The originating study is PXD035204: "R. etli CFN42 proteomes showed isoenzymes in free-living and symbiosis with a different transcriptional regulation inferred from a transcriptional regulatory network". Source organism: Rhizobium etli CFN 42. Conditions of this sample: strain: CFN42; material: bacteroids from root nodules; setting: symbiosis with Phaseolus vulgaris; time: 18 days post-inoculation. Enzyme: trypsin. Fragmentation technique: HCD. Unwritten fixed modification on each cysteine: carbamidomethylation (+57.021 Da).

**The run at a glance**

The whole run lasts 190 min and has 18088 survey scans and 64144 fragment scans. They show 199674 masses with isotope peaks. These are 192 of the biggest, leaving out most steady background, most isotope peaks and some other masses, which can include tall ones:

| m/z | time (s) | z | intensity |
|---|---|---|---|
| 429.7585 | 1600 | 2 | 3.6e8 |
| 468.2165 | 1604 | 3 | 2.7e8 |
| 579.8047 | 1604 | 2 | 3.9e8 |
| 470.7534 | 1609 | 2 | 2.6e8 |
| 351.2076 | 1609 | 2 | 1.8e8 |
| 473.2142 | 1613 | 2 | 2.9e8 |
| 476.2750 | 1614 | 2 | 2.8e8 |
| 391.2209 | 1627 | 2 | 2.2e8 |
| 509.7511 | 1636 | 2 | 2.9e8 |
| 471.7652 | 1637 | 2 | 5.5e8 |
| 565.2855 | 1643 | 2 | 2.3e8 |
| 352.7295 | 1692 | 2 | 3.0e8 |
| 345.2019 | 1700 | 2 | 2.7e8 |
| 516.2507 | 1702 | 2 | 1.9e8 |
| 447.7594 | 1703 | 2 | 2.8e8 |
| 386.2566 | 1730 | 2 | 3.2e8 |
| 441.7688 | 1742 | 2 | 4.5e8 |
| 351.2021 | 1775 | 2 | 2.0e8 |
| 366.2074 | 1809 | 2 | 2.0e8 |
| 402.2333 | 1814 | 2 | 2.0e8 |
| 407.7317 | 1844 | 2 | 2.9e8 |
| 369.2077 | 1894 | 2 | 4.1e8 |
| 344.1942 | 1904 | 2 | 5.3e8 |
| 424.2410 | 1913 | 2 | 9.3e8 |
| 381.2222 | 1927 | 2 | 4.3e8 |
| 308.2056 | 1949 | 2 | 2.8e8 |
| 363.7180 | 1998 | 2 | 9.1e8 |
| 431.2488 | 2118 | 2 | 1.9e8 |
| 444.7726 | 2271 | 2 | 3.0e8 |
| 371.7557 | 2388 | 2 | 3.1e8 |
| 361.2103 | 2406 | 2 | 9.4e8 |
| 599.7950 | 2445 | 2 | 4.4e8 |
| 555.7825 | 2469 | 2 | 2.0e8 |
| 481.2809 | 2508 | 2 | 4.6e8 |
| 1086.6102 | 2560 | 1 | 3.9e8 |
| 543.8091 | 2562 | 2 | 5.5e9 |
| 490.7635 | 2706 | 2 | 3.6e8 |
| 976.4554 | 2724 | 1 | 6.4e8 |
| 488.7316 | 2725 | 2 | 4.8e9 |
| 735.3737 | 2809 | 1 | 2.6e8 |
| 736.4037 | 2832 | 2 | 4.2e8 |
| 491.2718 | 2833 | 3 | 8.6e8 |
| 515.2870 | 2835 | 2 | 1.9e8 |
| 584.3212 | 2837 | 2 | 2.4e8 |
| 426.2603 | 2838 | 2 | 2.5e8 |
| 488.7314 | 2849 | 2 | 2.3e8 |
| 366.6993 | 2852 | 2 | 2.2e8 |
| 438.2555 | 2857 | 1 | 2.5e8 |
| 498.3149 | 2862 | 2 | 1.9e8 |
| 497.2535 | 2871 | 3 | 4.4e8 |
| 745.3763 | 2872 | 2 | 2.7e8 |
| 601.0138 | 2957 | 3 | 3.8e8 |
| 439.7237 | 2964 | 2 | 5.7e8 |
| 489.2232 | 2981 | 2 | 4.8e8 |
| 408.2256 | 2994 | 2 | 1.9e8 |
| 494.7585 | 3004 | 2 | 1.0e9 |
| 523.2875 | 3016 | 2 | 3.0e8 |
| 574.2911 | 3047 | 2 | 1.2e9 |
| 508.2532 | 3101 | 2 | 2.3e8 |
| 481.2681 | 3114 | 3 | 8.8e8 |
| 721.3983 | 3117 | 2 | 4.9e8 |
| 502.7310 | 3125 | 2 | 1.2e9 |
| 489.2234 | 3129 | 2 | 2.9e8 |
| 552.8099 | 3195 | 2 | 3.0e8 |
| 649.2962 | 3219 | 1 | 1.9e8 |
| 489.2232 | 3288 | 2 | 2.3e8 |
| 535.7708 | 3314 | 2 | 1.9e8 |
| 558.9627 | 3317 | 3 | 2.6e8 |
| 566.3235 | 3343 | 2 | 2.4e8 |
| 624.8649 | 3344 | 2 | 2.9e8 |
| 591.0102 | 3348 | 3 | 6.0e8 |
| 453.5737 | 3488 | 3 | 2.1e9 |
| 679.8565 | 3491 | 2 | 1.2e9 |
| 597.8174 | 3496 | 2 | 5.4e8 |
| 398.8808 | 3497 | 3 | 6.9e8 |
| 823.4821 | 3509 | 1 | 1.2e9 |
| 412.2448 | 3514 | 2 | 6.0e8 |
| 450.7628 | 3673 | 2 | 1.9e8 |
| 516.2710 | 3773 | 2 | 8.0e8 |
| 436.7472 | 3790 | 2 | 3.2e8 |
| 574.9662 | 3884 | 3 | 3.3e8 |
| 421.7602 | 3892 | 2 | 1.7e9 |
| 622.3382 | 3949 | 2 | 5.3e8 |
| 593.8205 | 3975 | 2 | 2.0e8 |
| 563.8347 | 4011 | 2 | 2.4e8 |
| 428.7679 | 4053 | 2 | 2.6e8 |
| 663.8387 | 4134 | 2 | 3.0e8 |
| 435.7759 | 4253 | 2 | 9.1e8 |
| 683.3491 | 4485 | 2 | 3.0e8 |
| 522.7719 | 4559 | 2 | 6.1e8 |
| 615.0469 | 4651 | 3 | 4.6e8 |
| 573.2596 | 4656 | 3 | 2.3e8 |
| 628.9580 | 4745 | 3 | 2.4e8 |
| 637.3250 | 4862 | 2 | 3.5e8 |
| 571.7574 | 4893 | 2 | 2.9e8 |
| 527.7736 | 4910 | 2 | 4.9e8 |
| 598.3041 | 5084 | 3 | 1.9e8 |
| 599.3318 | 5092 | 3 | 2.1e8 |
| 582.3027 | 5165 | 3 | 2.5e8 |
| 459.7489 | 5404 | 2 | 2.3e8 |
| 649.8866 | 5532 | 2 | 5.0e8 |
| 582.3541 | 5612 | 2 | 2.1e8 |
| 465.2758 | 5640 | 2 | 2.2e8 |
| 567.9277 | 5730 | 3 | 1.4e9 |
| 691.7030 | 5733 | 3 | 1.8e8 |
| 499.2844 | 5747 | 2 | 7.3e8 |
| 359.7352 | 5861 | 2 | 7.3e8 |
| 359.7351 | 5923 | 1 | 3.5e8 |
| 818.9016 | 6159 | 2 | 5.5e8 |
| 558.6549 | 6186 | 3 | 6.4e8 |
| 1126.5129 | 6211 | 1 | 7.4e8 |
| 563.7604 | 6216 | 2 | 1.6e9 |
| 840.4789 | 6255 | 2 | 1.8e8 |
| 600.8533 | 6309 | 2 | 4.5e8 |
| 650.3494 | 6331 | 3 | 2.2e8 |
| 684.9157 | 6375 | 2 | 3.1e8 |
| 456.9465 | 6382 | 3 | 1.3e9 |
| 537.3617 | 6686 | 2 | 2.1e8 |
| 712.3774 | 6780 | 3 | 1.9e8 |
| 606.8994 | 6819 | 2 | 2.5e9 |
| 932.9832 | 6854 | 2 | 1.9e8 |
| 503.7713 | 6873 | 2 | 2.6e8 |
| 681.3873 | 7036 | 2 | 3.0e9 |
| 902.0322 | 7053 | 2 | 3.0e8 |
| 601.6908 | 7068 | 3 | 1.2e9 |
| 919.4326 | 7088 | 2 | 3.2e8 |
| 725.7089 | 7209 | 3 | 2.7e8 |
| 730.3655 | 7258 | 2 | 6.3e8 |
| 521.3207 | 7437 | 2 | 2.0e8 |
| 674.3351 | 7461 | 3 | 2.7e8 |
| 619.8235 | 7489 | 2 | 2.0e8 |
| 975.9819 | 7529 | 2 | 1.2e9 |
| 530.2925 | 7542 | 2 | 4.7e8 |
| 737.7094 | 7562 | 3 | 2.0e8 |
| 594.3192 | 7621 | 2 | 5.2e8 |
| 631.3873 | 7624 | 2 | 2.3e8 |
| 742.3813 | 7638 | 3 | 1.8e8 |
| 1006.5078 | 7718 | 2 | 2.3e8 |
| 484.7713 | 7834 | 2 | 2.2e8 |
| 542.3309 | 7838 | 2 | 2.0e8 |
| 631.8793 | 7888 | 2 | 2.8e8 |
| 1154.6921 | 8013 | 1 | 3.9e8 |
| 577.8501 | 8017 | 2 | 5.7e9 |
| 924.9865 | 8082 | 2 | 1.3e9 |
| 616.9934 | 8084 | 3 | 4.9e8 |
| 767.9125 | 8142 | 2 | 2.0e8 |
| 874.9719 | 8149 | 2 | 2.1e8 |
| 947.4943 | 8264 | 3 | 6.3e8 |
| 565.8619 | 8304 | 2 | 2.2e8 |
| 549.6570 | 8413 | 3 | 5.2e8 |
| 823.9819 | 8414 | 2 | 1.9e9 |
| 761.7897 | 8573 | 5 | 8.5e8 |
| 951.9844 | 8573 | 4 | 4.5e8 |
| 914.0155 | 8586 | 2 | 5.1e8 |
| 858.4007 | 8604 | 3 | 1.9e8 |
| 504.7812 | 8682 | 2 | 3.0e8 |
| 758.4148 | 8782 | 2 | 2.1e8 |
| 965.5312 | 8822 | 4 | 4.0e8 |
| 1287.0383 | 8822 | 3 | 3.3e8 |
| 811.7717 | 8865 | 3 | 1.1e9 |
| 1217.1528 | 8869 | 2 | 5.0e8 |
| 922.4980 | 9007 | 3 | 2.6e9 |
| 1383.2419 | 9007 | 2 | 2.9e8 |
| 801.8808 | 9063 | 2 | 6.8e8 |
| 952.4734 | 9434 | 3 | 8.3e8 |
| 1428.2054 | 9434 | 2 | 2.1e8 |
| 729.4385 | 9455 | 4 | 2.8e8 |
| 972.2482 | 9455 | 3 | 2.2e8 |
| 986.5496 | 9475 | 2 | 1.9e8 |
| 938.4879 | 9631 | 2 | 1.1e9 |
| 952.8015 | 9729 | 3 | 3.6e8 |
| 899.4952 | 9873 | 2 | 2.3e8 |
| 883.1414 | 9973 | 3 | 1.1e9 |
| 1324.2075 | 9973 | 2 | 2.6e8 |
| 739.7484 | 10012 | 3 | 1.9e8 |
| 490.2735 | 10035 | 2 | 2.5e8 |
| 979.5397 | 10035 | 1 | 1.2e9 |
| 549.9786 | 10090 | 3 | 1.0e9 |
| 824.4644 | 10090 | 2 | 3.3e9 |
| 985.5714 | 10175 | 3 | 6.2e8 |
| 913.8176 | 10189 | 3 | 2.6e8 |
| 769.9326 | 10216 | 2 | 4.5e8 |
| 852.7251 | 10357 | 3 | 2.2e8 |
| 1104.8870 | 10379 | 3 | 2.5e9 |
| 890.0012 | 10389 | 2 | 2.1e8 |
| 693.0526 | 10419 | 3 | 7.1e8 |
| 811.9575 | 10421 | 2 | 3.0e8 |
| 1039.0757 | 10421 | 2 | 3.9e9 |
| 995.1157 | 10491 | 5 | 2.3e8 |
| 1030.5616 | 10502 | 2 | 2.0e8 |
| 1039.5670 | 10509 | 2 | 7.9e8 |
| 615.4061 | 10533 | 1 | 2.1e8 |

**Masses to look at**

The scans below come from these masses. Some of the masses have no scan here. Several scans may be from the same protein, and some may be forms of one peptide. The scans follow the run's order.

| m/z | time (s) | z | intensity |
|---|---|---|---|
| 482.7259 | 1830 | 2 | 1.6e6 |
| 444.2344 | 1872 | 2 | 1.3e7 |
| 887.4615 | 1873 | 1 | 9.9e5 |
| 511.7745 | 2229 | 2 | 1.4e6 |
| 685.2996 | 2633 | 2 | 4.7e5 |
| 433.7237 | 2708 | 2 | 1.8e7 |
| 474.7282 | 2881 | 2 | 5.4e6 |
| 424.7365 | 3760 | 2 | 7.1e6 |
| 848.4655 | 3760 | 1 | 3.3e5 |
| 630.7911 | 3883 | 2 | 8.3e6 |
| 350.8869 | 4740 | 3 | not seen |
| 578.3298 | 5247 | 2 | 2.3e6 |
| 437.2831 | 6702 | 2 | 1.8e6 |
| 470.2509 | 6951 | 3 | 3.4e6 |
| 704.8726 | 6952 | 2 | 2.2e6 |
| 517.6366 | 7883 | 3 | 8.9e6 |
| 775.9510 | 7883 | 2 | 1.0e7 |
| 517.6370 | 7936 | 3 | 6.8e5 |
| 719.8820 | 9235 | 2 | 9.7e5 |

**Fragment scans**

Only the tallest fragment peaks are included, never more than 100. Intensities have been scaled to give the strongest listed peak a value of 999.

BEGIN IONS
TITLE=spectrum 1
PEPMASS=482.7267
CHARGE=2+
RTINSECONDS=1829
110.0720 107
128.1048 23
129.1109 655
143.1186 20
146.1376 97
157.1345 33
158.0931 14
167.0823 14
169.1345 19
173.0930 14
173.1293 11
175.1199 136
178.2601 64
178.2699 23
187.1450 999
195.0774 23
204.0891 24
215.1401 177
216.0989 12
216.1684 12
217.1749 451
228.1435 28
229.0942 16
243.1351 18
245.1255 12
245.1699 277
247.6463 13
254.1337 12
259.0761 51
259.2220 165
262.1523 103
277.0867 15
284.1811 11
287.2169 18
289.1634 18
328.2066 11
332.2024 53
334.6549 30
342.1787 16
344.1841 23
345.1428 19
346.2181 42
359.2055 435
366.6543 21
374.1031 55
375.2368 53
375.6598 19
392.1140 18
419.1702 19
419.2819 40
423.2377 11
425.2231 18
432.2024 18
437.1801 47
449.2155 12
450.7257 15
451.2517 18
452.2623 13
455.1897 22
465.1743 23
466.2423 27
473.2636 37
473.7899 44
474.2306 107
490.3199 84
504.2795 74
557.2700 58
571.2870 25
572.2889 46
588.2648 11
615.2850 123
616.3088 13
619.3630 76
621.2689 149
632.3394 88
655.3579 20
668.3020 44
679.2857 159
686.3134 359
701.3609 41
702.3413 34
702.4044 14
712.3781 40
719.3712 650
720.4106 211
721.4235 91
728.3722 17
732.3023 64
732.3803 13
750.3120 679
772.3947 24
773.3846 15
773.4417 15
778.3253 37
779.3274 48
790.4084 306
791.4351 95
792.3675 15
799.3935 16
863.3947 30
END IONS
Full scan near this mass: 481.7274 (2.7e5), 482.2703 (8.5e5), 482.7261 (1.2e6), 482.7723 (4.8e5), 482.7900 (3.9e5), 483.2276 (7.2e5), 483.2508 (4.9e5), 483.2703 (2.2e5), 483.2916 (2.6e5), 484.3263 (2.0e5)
Fragment ions: 175.1199 y1 +R, 262.1523 y2 +S, 359.2055 y3 +P, 474.2306 y4 +D, 621.2689 y5 +M[Oxidation], 750.3120 y6 +E, 375.6598 y6++, 863.3947 y7 +I, 432.2024 y7++, 215.1401 b2 +TI, 344.1841 b3 +E, 158.0931 y1-NH3, 245.1255 y2-NH3, 342.1787 y3-NH3, 557.2700 y5-CH4SO, 686.3134 y6-CH4SO, 732.3023 y6-H2O, 366.6543 y6-H2O++, 799.3935 y7-CH4SO, 187.1450 a2, 450.7257 p-CH4SO++, 374.1031 int. EM[Oxidation]D-H2O, 392.1140 int. EM[Oxidation]D
Possible sequences:
  TIEM[Oxidation]DPSR (99%)
From: Hypothetical conserved protein (RHE_CH01447, Q2KA86)

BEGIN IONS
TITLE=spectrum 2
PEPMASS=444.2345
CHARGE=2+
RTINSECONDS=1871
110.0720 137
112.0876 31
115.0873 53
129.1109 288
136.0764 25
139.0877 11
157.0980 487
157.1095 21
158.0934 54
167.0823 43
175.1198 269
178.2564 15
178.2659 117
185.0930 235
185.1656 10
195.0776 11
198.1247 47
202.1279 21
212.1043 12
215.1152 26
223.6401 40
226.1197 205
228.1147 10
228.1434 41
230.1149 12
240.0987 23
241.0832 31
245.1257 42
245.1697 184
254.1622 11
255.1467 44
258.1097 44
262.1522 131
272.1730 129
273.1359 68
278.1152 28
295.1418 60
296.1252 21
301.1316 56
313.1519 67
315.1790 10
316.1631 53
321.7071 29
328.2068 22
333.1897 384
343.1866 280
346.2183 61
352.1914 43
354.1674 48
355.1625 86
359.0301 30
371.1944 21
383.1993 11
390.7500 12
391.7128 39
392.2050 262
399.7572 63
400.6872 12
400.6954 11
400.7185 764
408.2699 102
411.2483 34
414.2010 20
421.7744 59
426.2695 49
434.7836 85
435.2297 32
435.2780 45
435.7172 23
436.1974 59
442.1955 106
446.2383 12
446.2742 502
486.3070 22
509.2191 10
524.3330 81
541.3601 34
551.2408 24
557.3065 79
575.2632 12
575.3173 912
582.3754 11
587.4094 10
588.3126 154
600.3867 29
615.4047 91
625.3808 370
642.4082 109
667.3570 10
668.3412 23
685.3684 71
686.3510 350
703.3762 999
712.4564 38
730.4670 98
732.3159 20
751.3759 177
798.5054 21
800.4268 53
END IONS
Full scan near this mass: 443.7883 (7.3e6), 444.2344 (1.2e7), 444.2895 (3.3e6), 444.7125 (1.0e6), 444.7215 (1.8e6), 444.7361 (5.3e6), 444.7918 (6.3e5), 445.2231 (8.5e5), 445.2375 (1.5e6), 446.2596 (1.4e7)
Fragment ions: 175.1198 y1 +R, 262.1522 y2 +S, 333.1897 y3 +A, 446.2742 y4 +I, 223.6401 y4++, 575.3173 y5 +E, 703.3762 y6 +Q, 352.1914 y6++, 800.4268 y7 +P, 400.7185 y7++, 185.0930 b2 +SP, 313.1519 b3 +Q, 442.1955 b4 +E, 157.1095 y1-H2O, 158.0934 y1-NH3, 245.1257 y2-NH3, 315.1790 y3-H2O, 316.1631 y3-NH3, 557.3065 y5-H2O, 685.3684 y6-H2O, 686.3510 y6-NH3, 343.1866 y6-H2O++, 391.7128 y7-H2O++, 392.2050 y7-NH3++, 167.0823 b2-H2O, 295.1418 b3-H2O, 296.1252 b3-NH3, 157.0980 a2, 414.2010 a4, 435.2297 p-H2O++, 435.7172 p-NH3++, 198.1247 int. PQ-CO, 226.1197 int. PQ, 230.1149 int. QE-CO, 240.0987 int. QE-H2O, 258.1097 int. QE, 355.1625 int. PQE, 371.1944 int. QEI, 112.0876 Imm-R-NH3
Possible sequences:
  SPQEIASR (99%)
From: Hypothetical conserved protein (RHE_CH01447, Q2KA86)

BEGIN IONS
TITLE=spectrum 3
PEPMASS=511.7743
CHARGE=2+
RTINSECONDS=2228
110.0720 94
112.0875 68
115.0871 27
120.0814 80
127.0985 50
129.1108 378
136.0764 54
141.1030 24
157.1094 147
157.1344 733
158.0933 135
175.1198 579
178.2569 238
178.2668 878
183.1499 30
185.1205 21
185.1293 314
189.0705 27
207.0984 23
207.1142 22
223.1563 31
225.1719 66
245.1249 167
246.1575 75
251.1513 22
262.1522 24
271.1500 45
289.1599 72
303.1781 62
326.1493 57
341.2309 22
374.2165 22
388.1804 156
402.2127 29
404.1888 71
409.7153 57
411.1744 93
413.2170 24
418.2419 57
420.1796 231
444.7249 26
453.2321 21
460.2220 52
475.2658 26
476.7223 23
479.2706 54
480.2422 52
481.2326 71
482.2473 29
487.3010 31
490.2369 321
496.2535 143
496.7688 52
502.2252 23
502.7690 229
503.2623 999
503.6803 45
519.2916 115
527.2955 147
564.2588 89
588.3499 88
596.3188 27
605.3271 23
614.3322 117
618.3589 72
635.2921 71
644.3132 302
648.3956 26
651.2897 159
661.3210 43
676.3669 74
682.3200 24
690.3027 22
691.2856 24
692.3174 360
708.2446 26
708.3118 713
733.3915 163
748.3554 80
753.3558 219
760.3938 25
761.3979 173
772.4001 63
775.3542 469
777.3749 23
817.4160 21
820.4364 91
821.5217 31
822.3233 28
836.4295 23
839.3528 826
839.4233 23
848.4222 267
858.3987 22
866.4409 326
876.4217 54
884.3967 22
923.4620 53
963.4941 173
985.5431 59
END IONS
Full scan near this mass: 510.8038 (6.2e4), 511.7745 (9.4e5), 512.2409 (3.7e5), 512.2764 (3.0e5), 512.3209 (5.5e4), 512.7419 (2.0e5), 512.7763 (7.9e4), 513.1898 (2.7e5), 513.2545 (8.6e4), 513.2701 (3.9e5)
Fragment ions: 175.1198 y1 +R, 262.1522 y2 +S, 496.2535 y4 +SF, 682.3200 y6 +GE, 753.3558 y7 +A, 866.4409 y8 +L, 341.2309 b3 +RLA, 527.2955 b5 +GE, 614.3322 b6 +S, 761.3979 b7 +F, 848.4222 b8 +S, 157.1094 y1-H2O, 158.0933 y1-NH3, 245.1249 y2-NH3, 596.3188 b6-H2O, 820.4364 a8, 502.7690 p-H2O++, 503.2623 p-NH3++, 112.0875 Imm-R-NH3, 120.0814 Imm-F
Possible sequences:
  RLAGESFSR (99%)
From: Hypothetical conserved protein (RHE_CH01447, Q2KA86)
Apparently also in the isolation window: ALMGSNM[Oxidation]QR (2+), giving 185.1293 b2, 303.1781 y2, 460.2220 b5, 564.2588 y4, 651.2897 y5, 708.3118 y6, 839.3528 y7

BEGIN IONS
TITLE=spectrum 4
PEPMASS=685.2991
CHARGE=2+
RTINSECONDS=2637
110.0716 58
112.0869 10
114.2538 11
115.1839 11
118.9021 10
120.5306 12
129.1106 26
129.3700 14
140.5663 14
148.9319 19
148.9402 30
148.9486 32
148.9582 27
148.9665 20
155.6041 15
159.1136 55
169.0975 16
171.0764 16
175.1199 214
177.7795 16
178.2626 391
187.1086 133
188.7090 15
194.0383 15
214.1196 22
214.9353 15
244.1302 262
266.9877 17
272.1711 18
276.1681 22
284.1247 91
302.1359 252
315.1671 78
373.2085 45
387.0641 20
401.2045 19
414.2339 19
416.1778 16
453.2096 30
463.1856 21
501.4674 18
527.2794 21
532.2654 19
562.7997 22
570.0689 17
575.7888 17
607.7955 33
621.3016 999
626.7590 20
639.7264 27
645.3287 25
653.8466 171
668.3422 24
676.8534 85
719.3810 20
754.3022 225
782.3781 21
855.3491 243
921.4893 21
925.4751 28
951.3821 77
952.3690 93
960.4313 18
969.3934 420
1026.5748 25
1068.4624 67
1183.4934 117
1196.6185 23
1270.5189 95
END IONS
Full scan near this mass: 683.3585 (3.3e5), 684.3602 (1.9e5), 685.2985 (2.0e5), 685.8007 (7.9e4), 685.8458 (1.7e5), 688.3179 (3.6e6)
Fragment ions: 175.1199 y1 +R, 453.2096 y3 +YD, 754.3022 y6 +GED, 855.3491 y7 +T, 969.3934 y8 +N, 1068.4624 y9 +V, 1183.4934 y10 +D, 1270.5189 y11 +S, 187.1086 b2 +VS, 302.1359 b3 +D, 401.2045 b4 +V, 951.3821 y8-H2O, 952.3690 y8-NH3, 626.7590 y11-H2O++, 169.0975 b2-H2O, 284.1247 b3-H2O, 159.1136 a2, 373.2085 a4, 214.1196 int. VN, 315.1671 int. VNT, 416.1778 int. SDVN, 112.0869 Imm-R-NH3
Possible sequences:
  VSDVNTGEDYDR (99%)
From: Uncharacterized protein (NXC12_PC00195, A0AAN1BKE6)

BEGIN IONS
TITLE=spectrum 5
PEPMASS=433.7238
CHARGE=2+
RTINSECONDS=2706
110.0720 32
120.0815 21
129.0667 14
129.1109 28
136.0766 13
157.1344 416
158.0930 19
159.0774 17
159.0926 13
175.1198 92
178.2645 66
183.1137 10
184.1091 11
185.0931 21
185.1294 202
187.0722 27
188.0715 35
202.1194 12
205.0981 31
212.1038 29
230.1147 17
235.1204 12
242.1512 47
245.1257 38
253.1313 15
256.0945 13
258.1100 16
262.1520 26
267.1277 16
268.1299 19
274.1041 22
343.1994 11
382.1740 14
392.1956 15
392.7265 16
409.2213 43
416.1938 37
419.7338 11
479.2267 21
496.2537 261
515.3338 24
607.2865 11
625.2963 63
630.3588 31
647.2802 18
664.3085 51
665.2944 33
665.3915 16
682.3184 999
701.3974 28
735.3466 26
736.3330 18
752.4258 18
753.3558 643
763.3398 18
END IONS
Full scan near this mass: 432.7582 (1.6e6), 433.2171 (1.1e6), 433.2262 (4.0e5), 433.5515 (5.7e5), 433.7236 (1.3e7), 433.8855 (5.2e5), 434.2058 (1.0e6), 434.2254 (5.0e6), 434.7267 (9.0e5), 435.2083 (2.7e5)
Compared with scan 3, the neutral mass is about 156.10 Da lighter. Recurring here: scan 3's y1, y2, y4, y6 and y7. Shifted by that mass: scan 3's b3 to 185.1294 (b2 here).
Fragment ions: 175.1198 y1 +R, 262.1520 y2 +S, 409.2213 y3 +F, 496.2537 y4 +S, 625.2963 y5 +E, 682.3184 y6 +G, 753.3558 y7 +A, 185.1294 b2 +LA, 242.1512 b3 +G, 158.0930 y1-NH3, 245.1257 y2-NH3, 392.1956 y3-NH3, 479.2267 y4-NH3, 607.2865 y5-H2O, 664.3085 y6-H2O, 665.2944 y6-NH3, 735.3466 y7-H2O, 736.3330 y7-NH3, 157.1344 a2, 129.0667 int. AG, 159.0774 int. GE-CO, 187.0722 int. GE, 256.0945 int. GES-H2O, 258.1100 int. AGE, 274.1041 int. GES, 120.0815 Imm-F
Possible sequences:
  LAGESFSR (99%)
From: Hypothetical conserved protein (RHE_CH01447, Q2KA86)

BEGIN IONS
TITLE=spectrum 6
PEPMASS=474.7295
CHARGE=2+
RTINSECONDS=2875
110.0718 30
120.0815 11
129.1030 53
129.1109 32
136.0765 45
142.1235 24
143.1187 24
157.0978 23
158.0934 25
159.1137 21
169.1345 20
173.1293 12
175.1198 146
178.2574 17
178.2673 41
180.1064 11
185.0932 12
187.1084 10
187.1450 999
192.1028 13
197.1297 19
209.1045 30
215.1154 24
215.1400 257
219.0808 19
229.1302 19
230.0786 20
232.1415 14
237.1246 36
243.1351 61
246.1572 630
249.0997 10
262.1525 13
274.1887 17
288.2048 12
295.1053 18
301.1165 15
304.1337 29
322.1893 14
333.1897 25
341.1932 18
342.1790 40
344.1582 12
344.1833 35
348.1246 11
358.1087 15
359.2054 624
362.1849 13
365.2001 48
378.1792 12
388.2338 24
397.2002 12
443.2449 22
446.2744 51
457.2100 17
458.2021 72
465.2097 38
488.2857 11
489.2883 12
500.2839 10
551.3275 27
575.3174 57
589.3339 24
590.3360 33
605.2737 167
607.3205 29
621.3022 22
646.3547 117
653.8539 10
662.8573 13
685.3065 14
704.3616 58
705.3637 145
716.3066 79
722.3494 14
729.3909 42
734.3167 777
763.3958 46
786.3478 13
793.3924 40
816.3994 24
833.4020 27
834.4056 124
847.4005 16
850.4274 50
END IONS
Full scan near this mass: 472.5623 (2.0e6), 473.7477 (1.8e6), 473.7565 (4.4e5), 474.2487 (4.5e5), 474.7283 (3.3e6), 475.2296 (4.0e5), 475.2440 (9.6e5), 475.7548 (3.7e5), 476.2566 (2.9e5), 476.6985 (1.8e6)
Against scan 1, the neutral mass is about 15.99 Da lighter. Shared peaks include scan 1's b2, b3, y1, y2 and y3. Moved by the same mass: that scan's y5 to 605.2737, y6 to 734.3167, y7 to 847.4005.
Fragment ions: 175.1198 y1 +R, 262.1525 y2 +S, 359.2054 y3 +P, 605.2737 y5 +MD, 734.3167 y6 +E, 847.4005 y7 +I, 215.1400 b2 +TI, 344.1833 b3 +E, 158.0934 y1-NH3, 341.1932 y3-H2O, 342.1790 y3-NH3, 716.3066 y6-H2O, 197.1297 b2-H2O, 457.2100 b4-H2O, 187.1450 a2, 185.0932 int. PS, 243.1351 int. IE
Possible sequences:
  TIEMDPSR (99%)
From: Hypothetical conserved protein (RHE_CH01447, Q2KA86)
Apparently also in the isolation window: GVM[Oxidation]AELTGR (2+), giving 157.0978 b2, 232.1415 y2, 304.1337 b3, 333.1897 y3, 446.2744 y4, 575.3174 y5, 646.3547 y6, 793.3924 y7

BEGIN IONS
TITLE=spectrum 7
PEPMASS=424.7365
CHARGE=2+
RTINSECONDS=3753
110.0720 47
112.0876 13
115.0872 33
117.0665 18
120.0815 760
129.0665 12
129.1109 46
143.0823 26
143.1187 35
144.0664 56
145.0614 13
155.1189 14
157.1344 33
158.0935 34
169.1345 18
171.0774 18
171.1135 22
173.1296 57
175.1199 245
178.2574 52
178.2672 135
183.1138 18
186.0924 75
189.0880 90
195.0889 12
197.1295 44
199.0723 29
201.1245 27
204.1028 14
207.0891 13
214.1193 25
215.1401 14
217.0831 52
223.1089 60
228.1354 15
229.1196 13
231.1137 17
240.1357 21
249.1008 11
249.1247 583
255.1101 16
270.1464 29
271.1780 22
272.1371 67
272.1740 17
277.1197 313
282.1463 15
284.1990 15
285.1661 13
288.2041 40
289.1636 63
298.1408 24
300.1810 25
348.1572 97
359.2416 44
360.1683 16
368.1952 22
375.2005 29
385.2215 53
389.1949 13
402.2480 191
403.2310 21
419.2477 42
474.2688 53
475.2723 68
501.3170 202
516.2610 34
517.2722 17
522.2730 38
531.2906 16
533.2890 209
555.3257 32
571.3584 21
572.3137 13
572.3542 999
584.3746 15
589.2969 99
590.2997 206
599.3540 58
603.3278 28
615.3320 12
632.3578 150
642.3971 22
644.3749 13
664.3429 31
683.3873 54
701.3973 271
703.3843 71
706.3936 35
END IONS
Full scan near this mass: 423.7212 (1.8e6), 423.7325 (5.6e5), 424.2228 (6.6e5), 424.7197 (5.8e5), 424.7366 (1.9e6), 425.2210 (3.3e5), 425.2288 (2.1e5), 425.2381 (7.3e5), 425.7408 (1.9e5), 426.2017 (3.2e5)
Fragment ions: 175.1199 y1 +R, 289.1636 y2 +N, 402.2480 y3 +L, 501.3170 y4 +V, 572.3542 y5 +A, 701.3973 y6 +E, 277.1197 b2 +FE, 348.1572 b3 +A, 158.0935 y1-NH3, 272.1371 y2-NH3, 385.2215 y3-NH3, 555.3257 y5-NH3, 683.3873 y6-H2O, 249.1247 a2, 143.1187 int. AV-CO, 171.1135 int. AV, 228.1354 int. LN, 284.1990 int. AVL, 112.0876 Imm-R-NH3, 120.0815 Imm-F
Possible sequences:
  FEAVLNR (99%)
From: Hypothetical conserved protein (RHE_CH01447, Q2KA86)

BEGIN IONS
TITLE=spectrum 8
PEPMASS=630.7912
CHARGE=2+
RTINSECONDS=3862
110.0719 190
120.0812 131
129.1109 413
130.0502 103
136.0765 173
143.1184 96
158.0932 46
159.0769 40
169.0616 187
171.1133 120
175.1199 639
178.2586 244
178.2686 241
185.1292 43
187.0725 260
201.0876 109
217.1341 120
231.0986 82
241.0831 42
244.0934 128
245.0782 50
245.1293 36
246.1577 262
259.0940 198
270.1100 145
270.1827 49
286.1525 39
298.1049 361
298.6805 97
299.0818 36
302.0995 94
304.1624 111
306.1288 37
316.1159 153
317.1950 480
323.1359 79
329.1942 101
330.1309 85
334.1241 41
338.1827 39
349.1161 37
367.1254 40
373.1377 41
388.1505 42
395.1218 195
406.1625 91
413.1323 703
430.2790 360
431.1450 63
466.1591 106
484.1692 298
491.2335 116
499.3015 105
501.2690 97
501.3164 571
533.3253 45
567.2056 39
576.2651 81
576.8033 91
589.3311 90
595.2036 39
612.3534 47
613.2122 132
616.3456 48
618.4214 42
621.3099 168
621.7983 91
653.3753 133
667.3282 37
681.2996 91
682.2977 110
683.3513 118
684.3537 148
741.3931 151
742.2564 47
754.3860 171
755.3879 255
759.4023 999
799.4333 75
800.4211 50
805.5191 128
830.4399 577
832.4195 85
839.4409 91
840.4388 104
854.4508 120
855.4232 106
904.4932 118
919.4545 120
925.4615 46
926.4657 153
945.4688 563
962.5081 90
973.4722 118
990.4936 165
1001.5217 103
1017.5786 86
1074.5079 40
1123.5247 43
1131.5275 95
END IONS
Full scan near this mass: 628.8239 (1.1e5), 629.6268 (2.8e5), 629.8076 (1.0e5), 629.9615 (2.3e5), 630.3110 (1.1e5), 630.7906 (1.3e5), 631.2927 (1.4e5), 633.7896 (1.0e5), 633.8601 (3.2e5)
Fragment ions: 175.1199 y1 +R, 246.1577 y2 +A, 317.1950 y3 +A, 430.2790 y4 +L, 501.3164 y5 +A, 759.4023 y7 +EE, 830.4399 y8 +A, 945.4688 y9 +D, 1074.5079 y10 +E, 1131.5275 y11 +G, 187.0725 b2 +EG, 316.1159 b3 +E, 431.1450 b4 +D, 158.0932 y1-NH3, 612.3534 y6-H2O, 741.3931 y7-H2O, 169.0616 b2-H2O, 298.1049 b3-H2O, 413.1323 b4-H2O, 484.1692 b5-H2O, 613.2122 b6-H2O, 742.2564 b7-H2O, 159.0769 a2, 185.1292 int. AL, 201.0876 int. AE, 231.0986 int. EE-CO, 241.0831 int. EE-H2O, 245.0782 int. ED, 259.0940 int. EE, 302.0995 int. GED, 330.1309 int. AEE, 373.1377 int. GEDA
Possible sequences:
  EGEDAEEALAAR (99%)
From: Hypothetical conserved protein (RHE_CH01447, Q2KA86)

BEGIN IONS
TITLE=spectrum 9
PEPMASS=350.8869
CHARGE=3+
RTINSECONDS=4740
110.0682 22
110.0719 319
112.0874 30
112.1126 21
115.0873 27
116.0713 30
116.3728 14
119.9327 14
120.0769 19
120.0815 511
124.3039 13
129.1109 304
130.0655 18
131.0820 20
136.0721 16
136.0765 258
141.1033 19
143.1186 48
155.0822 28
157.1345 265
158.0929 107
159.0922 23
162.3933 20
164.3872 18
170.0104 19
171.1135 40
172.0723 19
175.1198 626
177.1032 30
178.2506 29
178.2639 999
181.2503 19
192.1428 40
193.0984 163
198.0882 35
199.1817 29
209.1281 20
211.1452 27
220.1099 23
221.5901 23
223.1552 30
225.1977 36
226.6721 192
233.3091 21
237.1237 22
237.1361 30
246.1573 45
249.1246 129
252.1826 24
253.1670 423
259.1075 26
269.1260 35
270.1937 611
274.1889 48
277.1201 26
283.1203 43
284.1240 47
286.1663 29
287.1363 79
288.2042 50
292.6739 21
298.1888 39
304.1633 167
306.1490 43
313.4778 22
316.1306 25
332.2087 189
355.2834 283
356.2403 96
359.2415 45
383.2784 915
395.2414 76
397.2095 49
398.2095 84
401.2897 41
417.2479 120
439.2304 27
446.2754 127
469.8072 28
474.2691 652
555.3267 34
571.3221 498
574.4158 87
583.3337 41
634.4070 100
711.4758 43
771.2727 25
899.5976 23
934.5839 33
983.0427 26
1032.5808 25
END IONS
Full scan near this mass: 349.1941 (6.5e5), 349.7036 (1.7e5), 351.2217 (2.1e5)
Fragment ions: 175.1198 y1 +R, 304.1633 y2 +E, 417.2479 y3 +L, 209.1281 y3++, 474.2691 y4 +G, 571.3221 y5 +P, 286.1663 y5++, 270.1937 b2 +LR, 383.2784 b3 +L, 192.1428 b3++, 634.4070 b6 +PPG, 158.0929 y1-NH3, 287.1363 y2-NH3, 252.1826 b2-H2O, 253.1670 b2-NH3, 355.2834 a3, 143.1186 int. GL-CO, 155.0822 int. PG, 171.1135 int. GL, 211.1452 int. LP, 397.2095 int. PGLE, 112.0874 Imm-R-NH3
Possible sequences:
  LRLPPGLER (99%)
From: Hypothetical conserved protein (RHE_CH01447, Q2KA86)

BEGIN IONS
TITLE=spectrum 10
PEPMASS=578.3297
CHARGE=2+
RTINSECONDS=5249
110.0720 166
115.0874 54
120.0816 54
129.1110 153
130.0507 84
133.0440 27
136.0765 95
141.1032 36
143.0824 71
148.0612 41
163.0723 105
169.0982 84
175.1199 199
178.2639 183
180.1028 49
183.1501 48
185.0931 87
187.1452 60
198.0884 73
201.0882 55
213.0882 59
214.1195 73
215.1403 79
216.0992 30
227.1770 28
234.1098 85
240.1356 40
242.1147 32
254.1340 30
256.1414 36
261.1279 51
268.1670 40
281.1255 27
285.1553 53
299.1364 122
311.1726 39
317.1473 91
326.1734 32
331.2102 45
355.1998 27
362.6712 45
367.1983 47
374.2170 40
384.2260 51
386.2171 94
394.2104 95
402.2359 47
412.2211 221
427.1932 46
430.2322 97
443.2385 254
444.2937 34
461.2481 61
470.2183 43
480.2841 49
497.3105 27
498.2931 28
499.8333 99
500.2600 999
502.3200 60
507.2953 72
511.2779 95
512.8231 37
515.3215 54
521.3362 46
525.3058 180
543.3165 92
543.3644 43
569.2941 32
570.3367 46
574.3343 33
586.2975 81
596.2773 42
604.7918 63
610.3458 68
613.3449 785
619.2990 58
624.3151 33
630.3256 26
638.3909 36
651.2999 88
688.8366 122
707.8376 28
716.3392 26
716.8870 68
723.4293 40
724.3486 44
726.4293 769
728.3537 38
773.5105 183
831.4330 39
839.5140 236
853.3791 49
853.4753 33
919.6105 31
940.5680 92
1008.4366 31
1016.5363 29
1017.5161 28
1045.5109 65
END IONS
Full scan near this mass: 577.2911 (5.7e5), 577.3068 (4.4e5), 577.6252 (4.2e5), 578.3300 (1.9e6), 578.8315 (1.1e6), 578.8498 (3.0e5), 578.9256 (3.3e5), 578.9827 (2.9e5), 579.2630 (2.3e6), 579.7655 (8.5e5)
Fragment ions: 175.1199 y1 +R, 386.2171 y4 +PGG, 443.2385 y5 +G, 500.2600 y6 +G, 613.3449 y7 +I, 726.4293 y8 +L, 839.5140 y9 +L, 940.5680 y10 +T, 216.0992 b3 +GSA, 317.1473 b4 +T, 430.2322 b5 +L, 543.3165 b6 +L, 198.0884 b3-H2O, 299.1364 b4-H2O, 412.2211 b5-H2O, 525.3058 b6-H2O, 638.3909 b7-H2O, 402.2359 a5, 515.3215 a6, 187.1452 int. TL-CO, 215.1403 int. TL, 227.1770 int. LL
Possible sequences:
  GSATLLIGGPGGR (99%)
From: Hypothetical conserved protein (RHE_PE00395, Q2K134)

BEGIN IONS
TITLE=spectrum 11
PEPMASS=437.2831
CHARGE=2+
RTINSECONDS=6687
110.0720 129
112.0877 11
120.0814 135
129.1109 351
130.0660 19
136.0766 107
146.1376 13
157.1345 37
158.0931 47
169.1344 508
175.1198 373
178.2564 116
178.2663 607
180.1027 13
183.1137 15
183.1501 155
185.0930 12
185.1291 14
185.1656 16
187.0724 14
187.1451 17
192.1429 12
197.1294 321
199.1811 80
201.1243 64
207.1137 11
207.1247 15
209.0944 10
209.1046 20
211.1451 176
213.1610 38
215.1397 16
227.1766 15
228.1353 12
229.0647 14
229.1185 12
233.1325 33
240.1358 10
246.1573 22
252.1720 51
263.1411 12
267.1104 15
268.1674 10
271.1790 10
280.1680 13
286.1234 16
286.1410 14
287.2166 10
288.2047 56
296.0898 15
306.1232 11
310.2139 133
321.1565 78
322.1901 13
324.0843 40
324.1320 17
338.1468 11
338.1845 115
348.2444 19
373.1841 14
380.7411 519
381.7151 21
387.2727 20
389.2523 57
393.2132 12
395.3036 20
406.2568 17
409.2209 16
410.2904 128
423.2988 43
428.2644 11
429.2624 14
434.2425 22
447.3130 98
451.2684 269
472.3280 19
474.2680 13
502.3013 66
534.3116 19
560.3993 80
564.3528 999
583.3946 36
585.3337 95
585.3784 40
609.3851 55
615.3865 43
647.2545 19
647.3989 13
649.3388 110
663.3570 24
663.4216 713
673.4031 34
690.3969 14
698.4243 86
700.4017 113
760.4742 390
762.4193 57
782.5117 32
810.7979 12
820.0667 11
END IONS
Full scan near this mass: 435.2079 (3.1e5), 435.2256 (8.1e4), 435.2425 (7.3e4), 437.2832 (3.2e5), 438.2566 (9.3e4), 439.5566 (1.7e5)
Fragment ions: 175.1198 y1 +R, 338.1845 y2 +Y, 451.2684 y3 +L, 564.3528 y4 +L, 663.4216 y5 +V, 760.4742 y6 +P, 380.7411 y6++, 211.1451 b2 +LP, 310.2139 b3 +V, 423.2988 b4 +L, 158.0931 y1-NH3, 321.1565 y2-NH3, 434.2425 y3-NH3, 183.1501 a2, 395.3036 a4, 169.1344 int. PV-CO, 185.1656 int. VL-CO, 197.1294 int. PV, 199.1811 int. LL-CO, 213.1610 int. VL, 227.1766 int. LL, 112.0877 Imm-R-NH3, 136.0766 Imm-Y
Possible sequences:
  LPVLLYR (99%)
From: Hypothetical conserved protein (RHE_PE00395, Q2K134)

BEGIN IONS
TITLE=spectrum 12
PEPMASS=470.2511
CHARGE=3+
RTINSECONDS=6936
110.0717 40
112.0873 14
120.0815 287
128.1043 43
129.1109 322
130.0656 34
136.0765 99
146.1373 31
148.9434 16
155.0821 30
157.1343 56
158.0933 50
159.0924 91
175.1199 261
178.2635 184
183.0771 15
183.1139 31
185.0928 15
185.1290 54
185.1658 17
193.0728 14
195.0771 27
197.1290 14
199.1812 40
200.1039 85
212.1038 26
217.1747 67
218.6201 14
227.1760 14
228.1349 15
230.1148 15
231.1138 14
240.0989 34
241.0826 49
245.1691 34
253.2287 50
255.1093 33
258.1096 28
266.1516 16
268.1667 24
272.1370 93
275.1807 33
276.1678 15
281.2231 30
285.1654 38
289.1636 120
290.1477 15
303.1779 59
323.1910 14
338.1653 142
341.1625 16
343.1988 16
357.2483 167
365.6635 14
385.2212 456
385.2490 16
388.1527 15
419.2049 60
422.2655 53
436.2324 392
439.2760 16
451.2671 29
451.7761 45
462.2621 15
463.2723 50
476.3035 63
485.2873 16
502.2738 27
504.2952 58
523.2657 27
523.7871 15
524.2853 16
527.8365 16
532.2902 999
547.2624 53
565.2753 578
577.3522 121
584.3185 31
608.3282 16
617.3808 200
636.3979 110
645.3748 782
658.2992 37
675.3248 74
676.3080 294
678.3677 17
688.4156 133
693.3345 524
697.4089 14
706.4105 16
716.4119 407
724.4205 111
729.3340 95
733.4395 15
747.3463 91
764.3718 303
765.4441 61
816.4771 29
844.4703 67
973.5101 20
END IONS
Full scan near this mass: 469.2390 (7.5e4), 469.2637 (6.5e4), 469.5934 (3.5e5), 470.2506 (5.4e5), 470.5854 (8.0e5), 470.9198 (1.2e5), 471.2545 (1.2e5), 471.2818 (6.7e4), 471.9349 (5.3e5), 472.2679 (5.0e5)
Fragment ions: 175.1199 y1 +R, 289.1636 y2 +N, 436.2324 y3 +F, 218.6201 y3++, 565.2753 y4 +E, 693.3345 y5 +Q, 764.3718 y6 +A, 385.2212 b3 +RLD, 532.2902 b4 +F, 645.3748 b5 +L, 323.1910 b5++, 716.4119 b6 +A, 844.4703 b7 +Q, 973.5101 b8 +E, 158.0933 y1-NH3, 272.1370 y2-NH3, 419.2049 y3-NH3, 547.2624 y4-H2O, 675.3248 y5-H2O, 676.3080 y5-NH3, 338.1653 y5-H2O++, 747.3463 y6-NH3, 504.2952 a4, 617.3808 a5, 688.4156 a6, 816.4771 a7, 157.1343 int. LA-CO, 185.1290 int. LA, 200.1039 int. AQ, 230.1148 int. QE-CO, 240.0989 int. QE-H2O, 258.1096 int. QE, 112.0873 Imm-R-NH3, 120.0815 Imm-F
Possible sequences:
  RLDFLAQEFNR (99%)
From: Hypothetical conserved protein (RHE_CH01447, Q2KA86)

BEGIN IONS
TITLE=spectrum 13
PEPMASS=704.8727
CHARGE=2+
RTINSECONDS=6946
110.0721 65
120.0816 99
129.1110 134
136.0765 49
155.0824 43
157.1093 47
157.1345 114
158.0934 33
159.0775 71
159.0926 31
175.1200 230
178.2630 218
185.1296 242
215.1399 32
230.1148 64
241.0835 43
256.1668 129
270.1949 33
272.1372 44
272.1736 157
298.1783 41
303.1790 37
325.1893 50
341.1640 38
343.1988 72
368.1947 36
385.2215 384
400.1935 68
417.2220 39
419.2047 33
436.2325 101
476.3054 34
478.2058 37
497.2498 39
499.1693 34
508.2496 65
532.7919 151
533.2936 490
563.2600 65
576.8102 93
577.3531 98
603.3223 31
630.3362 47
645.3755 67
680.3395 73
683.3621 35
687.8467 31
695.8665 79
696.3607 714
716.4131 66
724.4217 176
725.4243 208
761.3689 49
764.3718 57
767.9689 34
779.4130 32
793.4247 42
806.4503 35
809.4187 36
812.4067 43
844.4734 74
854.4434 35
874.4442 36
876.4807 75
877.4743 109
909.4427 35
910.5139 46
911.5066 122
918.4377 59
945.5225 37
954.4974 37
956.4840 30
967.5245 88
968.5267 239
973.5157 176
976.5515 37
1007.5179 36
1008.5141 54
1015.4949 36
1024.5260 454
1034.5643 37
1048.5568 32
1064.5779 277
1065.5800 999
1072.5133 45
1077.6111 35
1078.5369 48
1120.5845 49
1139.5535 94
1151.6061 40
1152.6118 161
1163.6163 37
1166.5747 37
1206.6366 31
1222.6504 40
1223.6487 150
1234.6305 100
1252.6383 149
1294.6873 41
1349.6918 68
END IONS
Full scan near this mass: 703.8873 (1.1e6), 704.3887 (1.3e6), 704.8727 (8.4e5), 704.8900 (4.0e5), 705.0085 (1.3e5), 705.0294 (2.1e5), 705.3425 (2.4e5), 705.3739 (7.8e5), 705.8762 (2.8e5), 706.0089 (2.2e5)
The same neutral mass as scan 12, in a different charge state and at about the same time. Recurring here: scan 12's b3, b5, b6, b7, b8, y1, y3 and y6.
Fragment ions: 175.1200 y1 +R, 436.2325 y3 +FN, 764.3718 y6 +AQE, 1024.5260 y8 +FL, 1139.5535 y9 +D, 1252.6383 y10 +L, 270.1949 b2 +RL, 385.2215 b3 +D, 645.3755 b5 +FL, 716.4131 b6 +A, 844.4734 b7 +Q, 973.5157 b8 +E, 1120.5845 b9 +F, 1234.6305 b10 +N, 157.1093 y1-H2O, 158.0934 y1-NH3, 272.1372 y2-NH3, 419.2047 y3-NH3, 368.1947 b3-NH3, 956.4840 b8-NH3, 945.5225 a8, 1206.6366 a10, 695.8665 p-H2O++, 696.3607 p-NH3++, 120.0816 Imm-F
Possible sequences:
  RLDFLAQEFNR (99%)
From: Hypothetical conserved protein (RHE_CH01447, Q2KA86)

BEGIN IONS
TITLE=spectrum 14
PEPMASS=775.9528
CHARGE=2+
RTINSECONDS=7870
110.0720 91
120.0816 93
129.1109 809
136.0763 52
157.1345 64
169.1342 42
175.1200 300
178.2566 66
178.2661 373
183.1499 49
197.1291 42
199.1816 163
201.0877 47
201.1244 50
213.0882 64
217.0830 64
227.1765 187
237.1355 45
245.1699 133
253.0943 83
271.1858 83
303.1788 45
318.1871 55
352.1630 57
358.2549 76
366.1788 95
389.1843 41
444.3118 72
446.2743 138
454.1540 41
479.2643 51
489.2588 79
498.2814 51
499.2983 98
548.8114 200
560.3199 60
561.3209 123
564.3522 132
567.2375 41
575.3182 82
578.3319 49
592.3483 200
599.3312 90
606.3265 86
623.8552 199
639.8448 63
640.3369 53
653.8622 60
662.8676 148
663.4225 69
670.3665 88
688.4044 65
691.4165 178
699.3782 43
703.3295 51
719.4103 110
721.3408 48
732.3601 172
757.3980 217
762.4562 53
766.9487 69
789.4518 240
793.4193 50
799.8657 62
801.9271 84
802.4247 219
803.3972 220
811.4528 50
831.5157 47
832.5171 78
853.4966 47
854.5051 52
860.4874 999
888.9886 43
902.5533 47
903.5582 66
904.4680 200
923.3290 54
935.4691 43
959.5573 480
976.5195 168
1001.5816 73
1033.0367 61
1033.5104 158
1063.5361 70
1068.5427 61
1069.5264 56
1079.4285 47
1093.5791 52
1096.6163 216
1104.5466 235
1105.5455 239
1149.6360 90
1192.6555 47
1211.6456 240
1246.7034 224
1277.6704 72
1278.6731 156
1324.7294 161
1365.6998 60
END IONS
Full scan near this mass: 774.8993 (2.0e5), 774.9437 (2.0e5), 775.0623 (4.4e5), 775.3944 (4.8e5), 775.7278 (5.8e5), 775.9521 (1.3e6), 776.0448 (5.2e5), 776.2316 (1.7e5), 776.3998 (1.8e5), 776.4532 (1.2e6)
Fragment ions: 175.1200 y1 +R, 446.2743 y4 +GLT, 575.3182 y5 +E, 688.4044 y6 +I, 789.4518 y7 +T, 860.4874 y8 +A, 959.5573 y9 +V, 1096.6163 y10 +H, 548.8114 y10++, 1211.6456 y11 +D, 606.3265 y11++, 1324.7294 y12 +L, 662.8676 y12++, 719.4103 y13++ +L, 227.1765 b2 +IL, 592.3483 b5 +LDH, 691.4165 b6 +V, 762.4562 b7 +A, 653.8622 y12-H2O++, 199.1816 a2, 564.3522 a5, 663.4225 a6, 766.9487 p-H2O++, 352.1630 int. DHV, 366.1788 int. LDH, 479.2643 int. LLDH, 110.0720 Imm-H
Possible sequences:
  ILLDHVATIEGLTR (99%)
From: Hypothetical conserved protein (RHE_CH01447, Q2KA86)

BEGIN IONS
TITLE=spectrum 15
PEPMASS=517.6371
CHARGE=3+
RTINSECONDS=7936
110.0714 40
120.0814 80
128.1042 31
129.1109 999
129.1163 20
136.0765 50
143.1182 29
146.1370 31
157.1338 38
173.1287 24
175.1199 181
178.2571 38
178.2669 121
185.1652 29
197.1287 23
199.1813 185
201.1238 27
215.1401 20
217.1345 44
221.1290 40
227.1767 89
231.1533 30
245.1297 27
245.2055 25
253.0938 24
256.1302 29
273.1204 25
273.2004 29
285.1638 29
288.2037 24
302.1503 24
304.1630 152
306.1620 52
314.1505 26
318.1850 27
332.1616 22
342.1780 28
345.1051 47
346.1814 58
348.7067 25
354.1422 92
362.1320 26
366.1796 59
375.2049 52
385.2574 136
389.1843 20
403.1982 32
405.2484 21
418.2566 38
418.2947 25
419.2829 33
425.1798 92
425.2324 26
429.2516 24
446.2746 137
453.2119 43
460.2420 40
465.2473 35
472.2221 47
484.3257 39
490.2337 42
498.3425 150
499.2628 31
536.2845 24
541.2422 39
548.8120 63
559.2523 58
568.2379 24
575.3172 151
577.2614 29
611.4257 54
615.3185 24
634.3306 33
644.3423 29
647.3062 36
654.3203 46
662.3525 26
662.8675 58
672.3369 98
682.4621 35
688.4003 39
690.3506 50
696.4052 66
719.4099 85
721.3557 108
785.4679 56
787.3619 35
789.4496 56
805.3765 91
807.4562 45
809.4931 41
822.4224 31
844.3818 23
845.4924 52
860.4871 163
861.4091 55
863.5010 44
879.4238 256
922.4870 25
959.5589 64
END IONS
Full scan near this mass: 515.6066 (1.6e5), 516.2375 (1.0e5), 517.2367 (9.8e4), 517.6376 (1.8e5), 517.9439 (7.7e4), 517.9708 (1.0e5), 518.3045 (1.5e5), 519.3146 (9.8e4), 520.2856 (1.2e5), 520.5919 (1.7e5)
The same neutral mass as scan 14, at another charge. Recurring here: that scan's y5, y6, y7, y8, y9, y10++, y12++ and y13++.
Fragment ions: 175.1199 y1 +R, 446.2746 y4 +GLT, 575.3172 y5 +E, 688.4003 y6 +I, 789.4496 y7 +T, 860.4871 y8 +A, 959.5589 y9 +V, 548.8120 y10++ +H, 662.8675 y12++ +LD, 719.4099 y13++ +L, 227.1767 b2 +IL, 863.5010 b8, 429.2516 y4-NH3, 845.4924 b8-H2O, 199.1813 a2, 366.1796 int. LDH, 465.2473 int. LDHV, 110.0714 Imm-H
Possible sequences:
  ILLDHVATIEGLTR (99%)
From: Hypothetical conserved protein (RHE_CH01447, Q2KA86)

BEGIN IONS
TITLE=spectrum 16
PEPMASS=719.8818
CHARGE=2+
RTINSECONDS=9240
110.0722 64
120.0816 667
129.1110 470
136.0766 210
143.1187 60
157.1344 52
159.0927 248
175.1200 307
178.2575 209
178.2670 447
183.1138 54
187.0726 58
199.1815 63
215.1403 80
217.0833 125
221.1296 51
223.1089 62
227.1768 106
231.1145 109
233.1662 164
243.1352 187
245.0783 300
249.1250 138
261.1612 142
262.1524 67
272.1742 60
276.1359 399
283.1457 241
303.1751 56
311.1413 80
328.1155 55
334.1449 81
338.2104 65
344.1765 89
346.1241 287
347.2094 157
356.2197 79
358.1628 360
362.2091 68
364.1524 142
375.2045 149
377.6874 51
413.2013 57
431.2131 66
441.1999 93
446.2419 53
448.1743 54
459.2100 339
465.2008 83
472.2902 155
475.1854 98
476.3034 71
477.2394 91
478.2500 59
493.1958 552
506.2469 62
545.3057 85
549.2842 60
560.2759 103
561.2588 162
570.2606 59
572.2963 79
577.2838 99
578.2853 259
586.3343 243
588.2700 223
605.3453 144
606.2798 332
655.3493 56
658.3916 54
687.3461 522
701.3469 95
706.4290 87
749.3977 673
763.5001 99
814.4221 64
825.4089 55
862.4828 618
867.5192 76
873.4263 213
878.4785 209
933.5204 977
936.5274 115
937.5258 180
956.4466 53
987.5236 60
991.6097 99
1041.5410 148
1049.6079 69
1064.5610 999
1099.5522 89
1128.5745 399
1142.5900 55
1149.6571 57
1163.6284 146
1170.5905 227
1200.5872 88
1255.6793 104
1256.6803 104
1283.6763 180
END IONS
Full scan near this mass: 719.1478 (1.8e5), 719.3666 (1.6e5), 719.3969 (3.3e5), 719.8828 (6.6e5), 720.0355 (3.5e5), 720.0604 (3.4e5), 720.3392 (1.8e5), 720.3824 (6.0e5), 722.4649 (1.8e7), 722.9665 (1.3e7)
Fragment ions: 175.1200 y1 +R, 262.1524 y2 +S, 472.2902 y4 +PI, 586.3343 y5 +N, 749.3977 y6 +Y, 862.4828 y7 +L, 933.5204 y8 +A, 1064.5610 y9 +M, 1163.6284 y10 +V, 276.1359 b3 +AGF, 375.2045 b4 +V, 506.2469 b5 +M, 577.2838 b6 +A, 347.2094 a4, 478.2500 a5, 549.2842 a6, 120.0816 Imm-F, 136.0766 Imm-Y
Possible sequences:
  AGFVMALYNPISR (99%)
From: Precorrin-3B C17-methyltransferase protein (cobJ, Q2JZY5)

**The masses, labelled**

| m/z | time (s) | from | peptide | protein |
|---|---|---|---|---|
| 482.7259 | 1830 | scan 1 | TIEM[Oxidation]DPSR | Hypothetical conserved protein (Q2KA86) |
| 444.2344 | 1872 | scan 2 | SPQEIASR | Hypothetical conserved protein (Q2KA86) |
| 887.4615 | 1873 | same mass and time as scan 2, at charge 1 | SPQEIASR | Hypothetical conserved protein (Q2KA86) |
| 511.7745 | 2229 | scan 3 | RLAGESFSR | Hypothetical conserved protein (Q2KA86) |
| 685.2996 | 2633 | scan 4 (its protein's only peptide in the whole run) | VSDVNTGEDYDR | Uncharacterized protein (A0AAN1BKE6) (rests on one peptide) |
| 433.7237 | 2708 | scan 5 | LAGESFSR | Hypothetical conserved protein (Q2KA86) |
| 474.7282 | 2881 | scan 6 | TIEMDPSR | Hypothetical conserved protein (Q2KA86) |
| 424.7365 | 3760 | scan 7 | FEAVLNR | Hypothetical conserved protein (Q2KA86) |
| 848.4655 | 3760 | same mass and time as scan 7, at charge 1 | FEAVLNR | Hypothetical conserved protein (Q2KA86) |
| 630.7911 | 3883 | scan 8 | EGEDAEEALAAR | Hypothetical conserved protein (Q2KA86) |
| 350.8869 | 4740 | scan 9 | LRLPPGLER | Hypothetical conserved protein (Q2KA86) |
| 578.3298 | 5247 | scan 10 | GSATLLIGGPGGR | Hypothetical conserved protein (Q2K134) |
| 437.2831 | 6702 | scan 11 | LPVLLYR | Hypothetical conserved protein (Q2K134) |
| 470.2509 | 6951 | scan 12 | RLDFLAQEFNR | Hypothetical conserved protein (Q2KA86) |
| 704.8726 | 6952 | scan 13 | RLDFLAQEFNR | Hypothetical conserved protein (Q2KA86) |
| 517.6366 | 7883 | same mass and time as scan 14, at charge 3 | ILLDHVATIEGLTR | Hypothetical conserved protein (Q2KA86) |
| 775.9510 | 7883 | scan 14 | ILLDHVATIEGLTR | Hypothetical conserved protein (Q2KA86) |
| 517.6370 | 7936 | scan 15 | ILLDHVATIEGLTR | Hypothetical conserved protein (Q2KA86) |
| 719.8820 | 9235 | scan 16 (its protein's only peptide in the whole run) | AGFVMALYNPISR | cobJ (rests on one peptide) |

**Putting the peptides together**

- Scans 1, 2, 3, 5, 6, 7, 8, 9, 12, 13, 14 and 15: 9 peptides of Hypothetical conserved protein (RHE_CH01447, Q2KA86). These scans cover residues 37-45, 52-60, 76-82, 120-131, 160-189 and 249-259 of its 295 residues.
- Scans 10 and 11: 2 peptides of Hypothetical conserved protein (RHE_PE00395, Q2K134). These scans cover residues 20-26 and 73-85 of its 162 residues.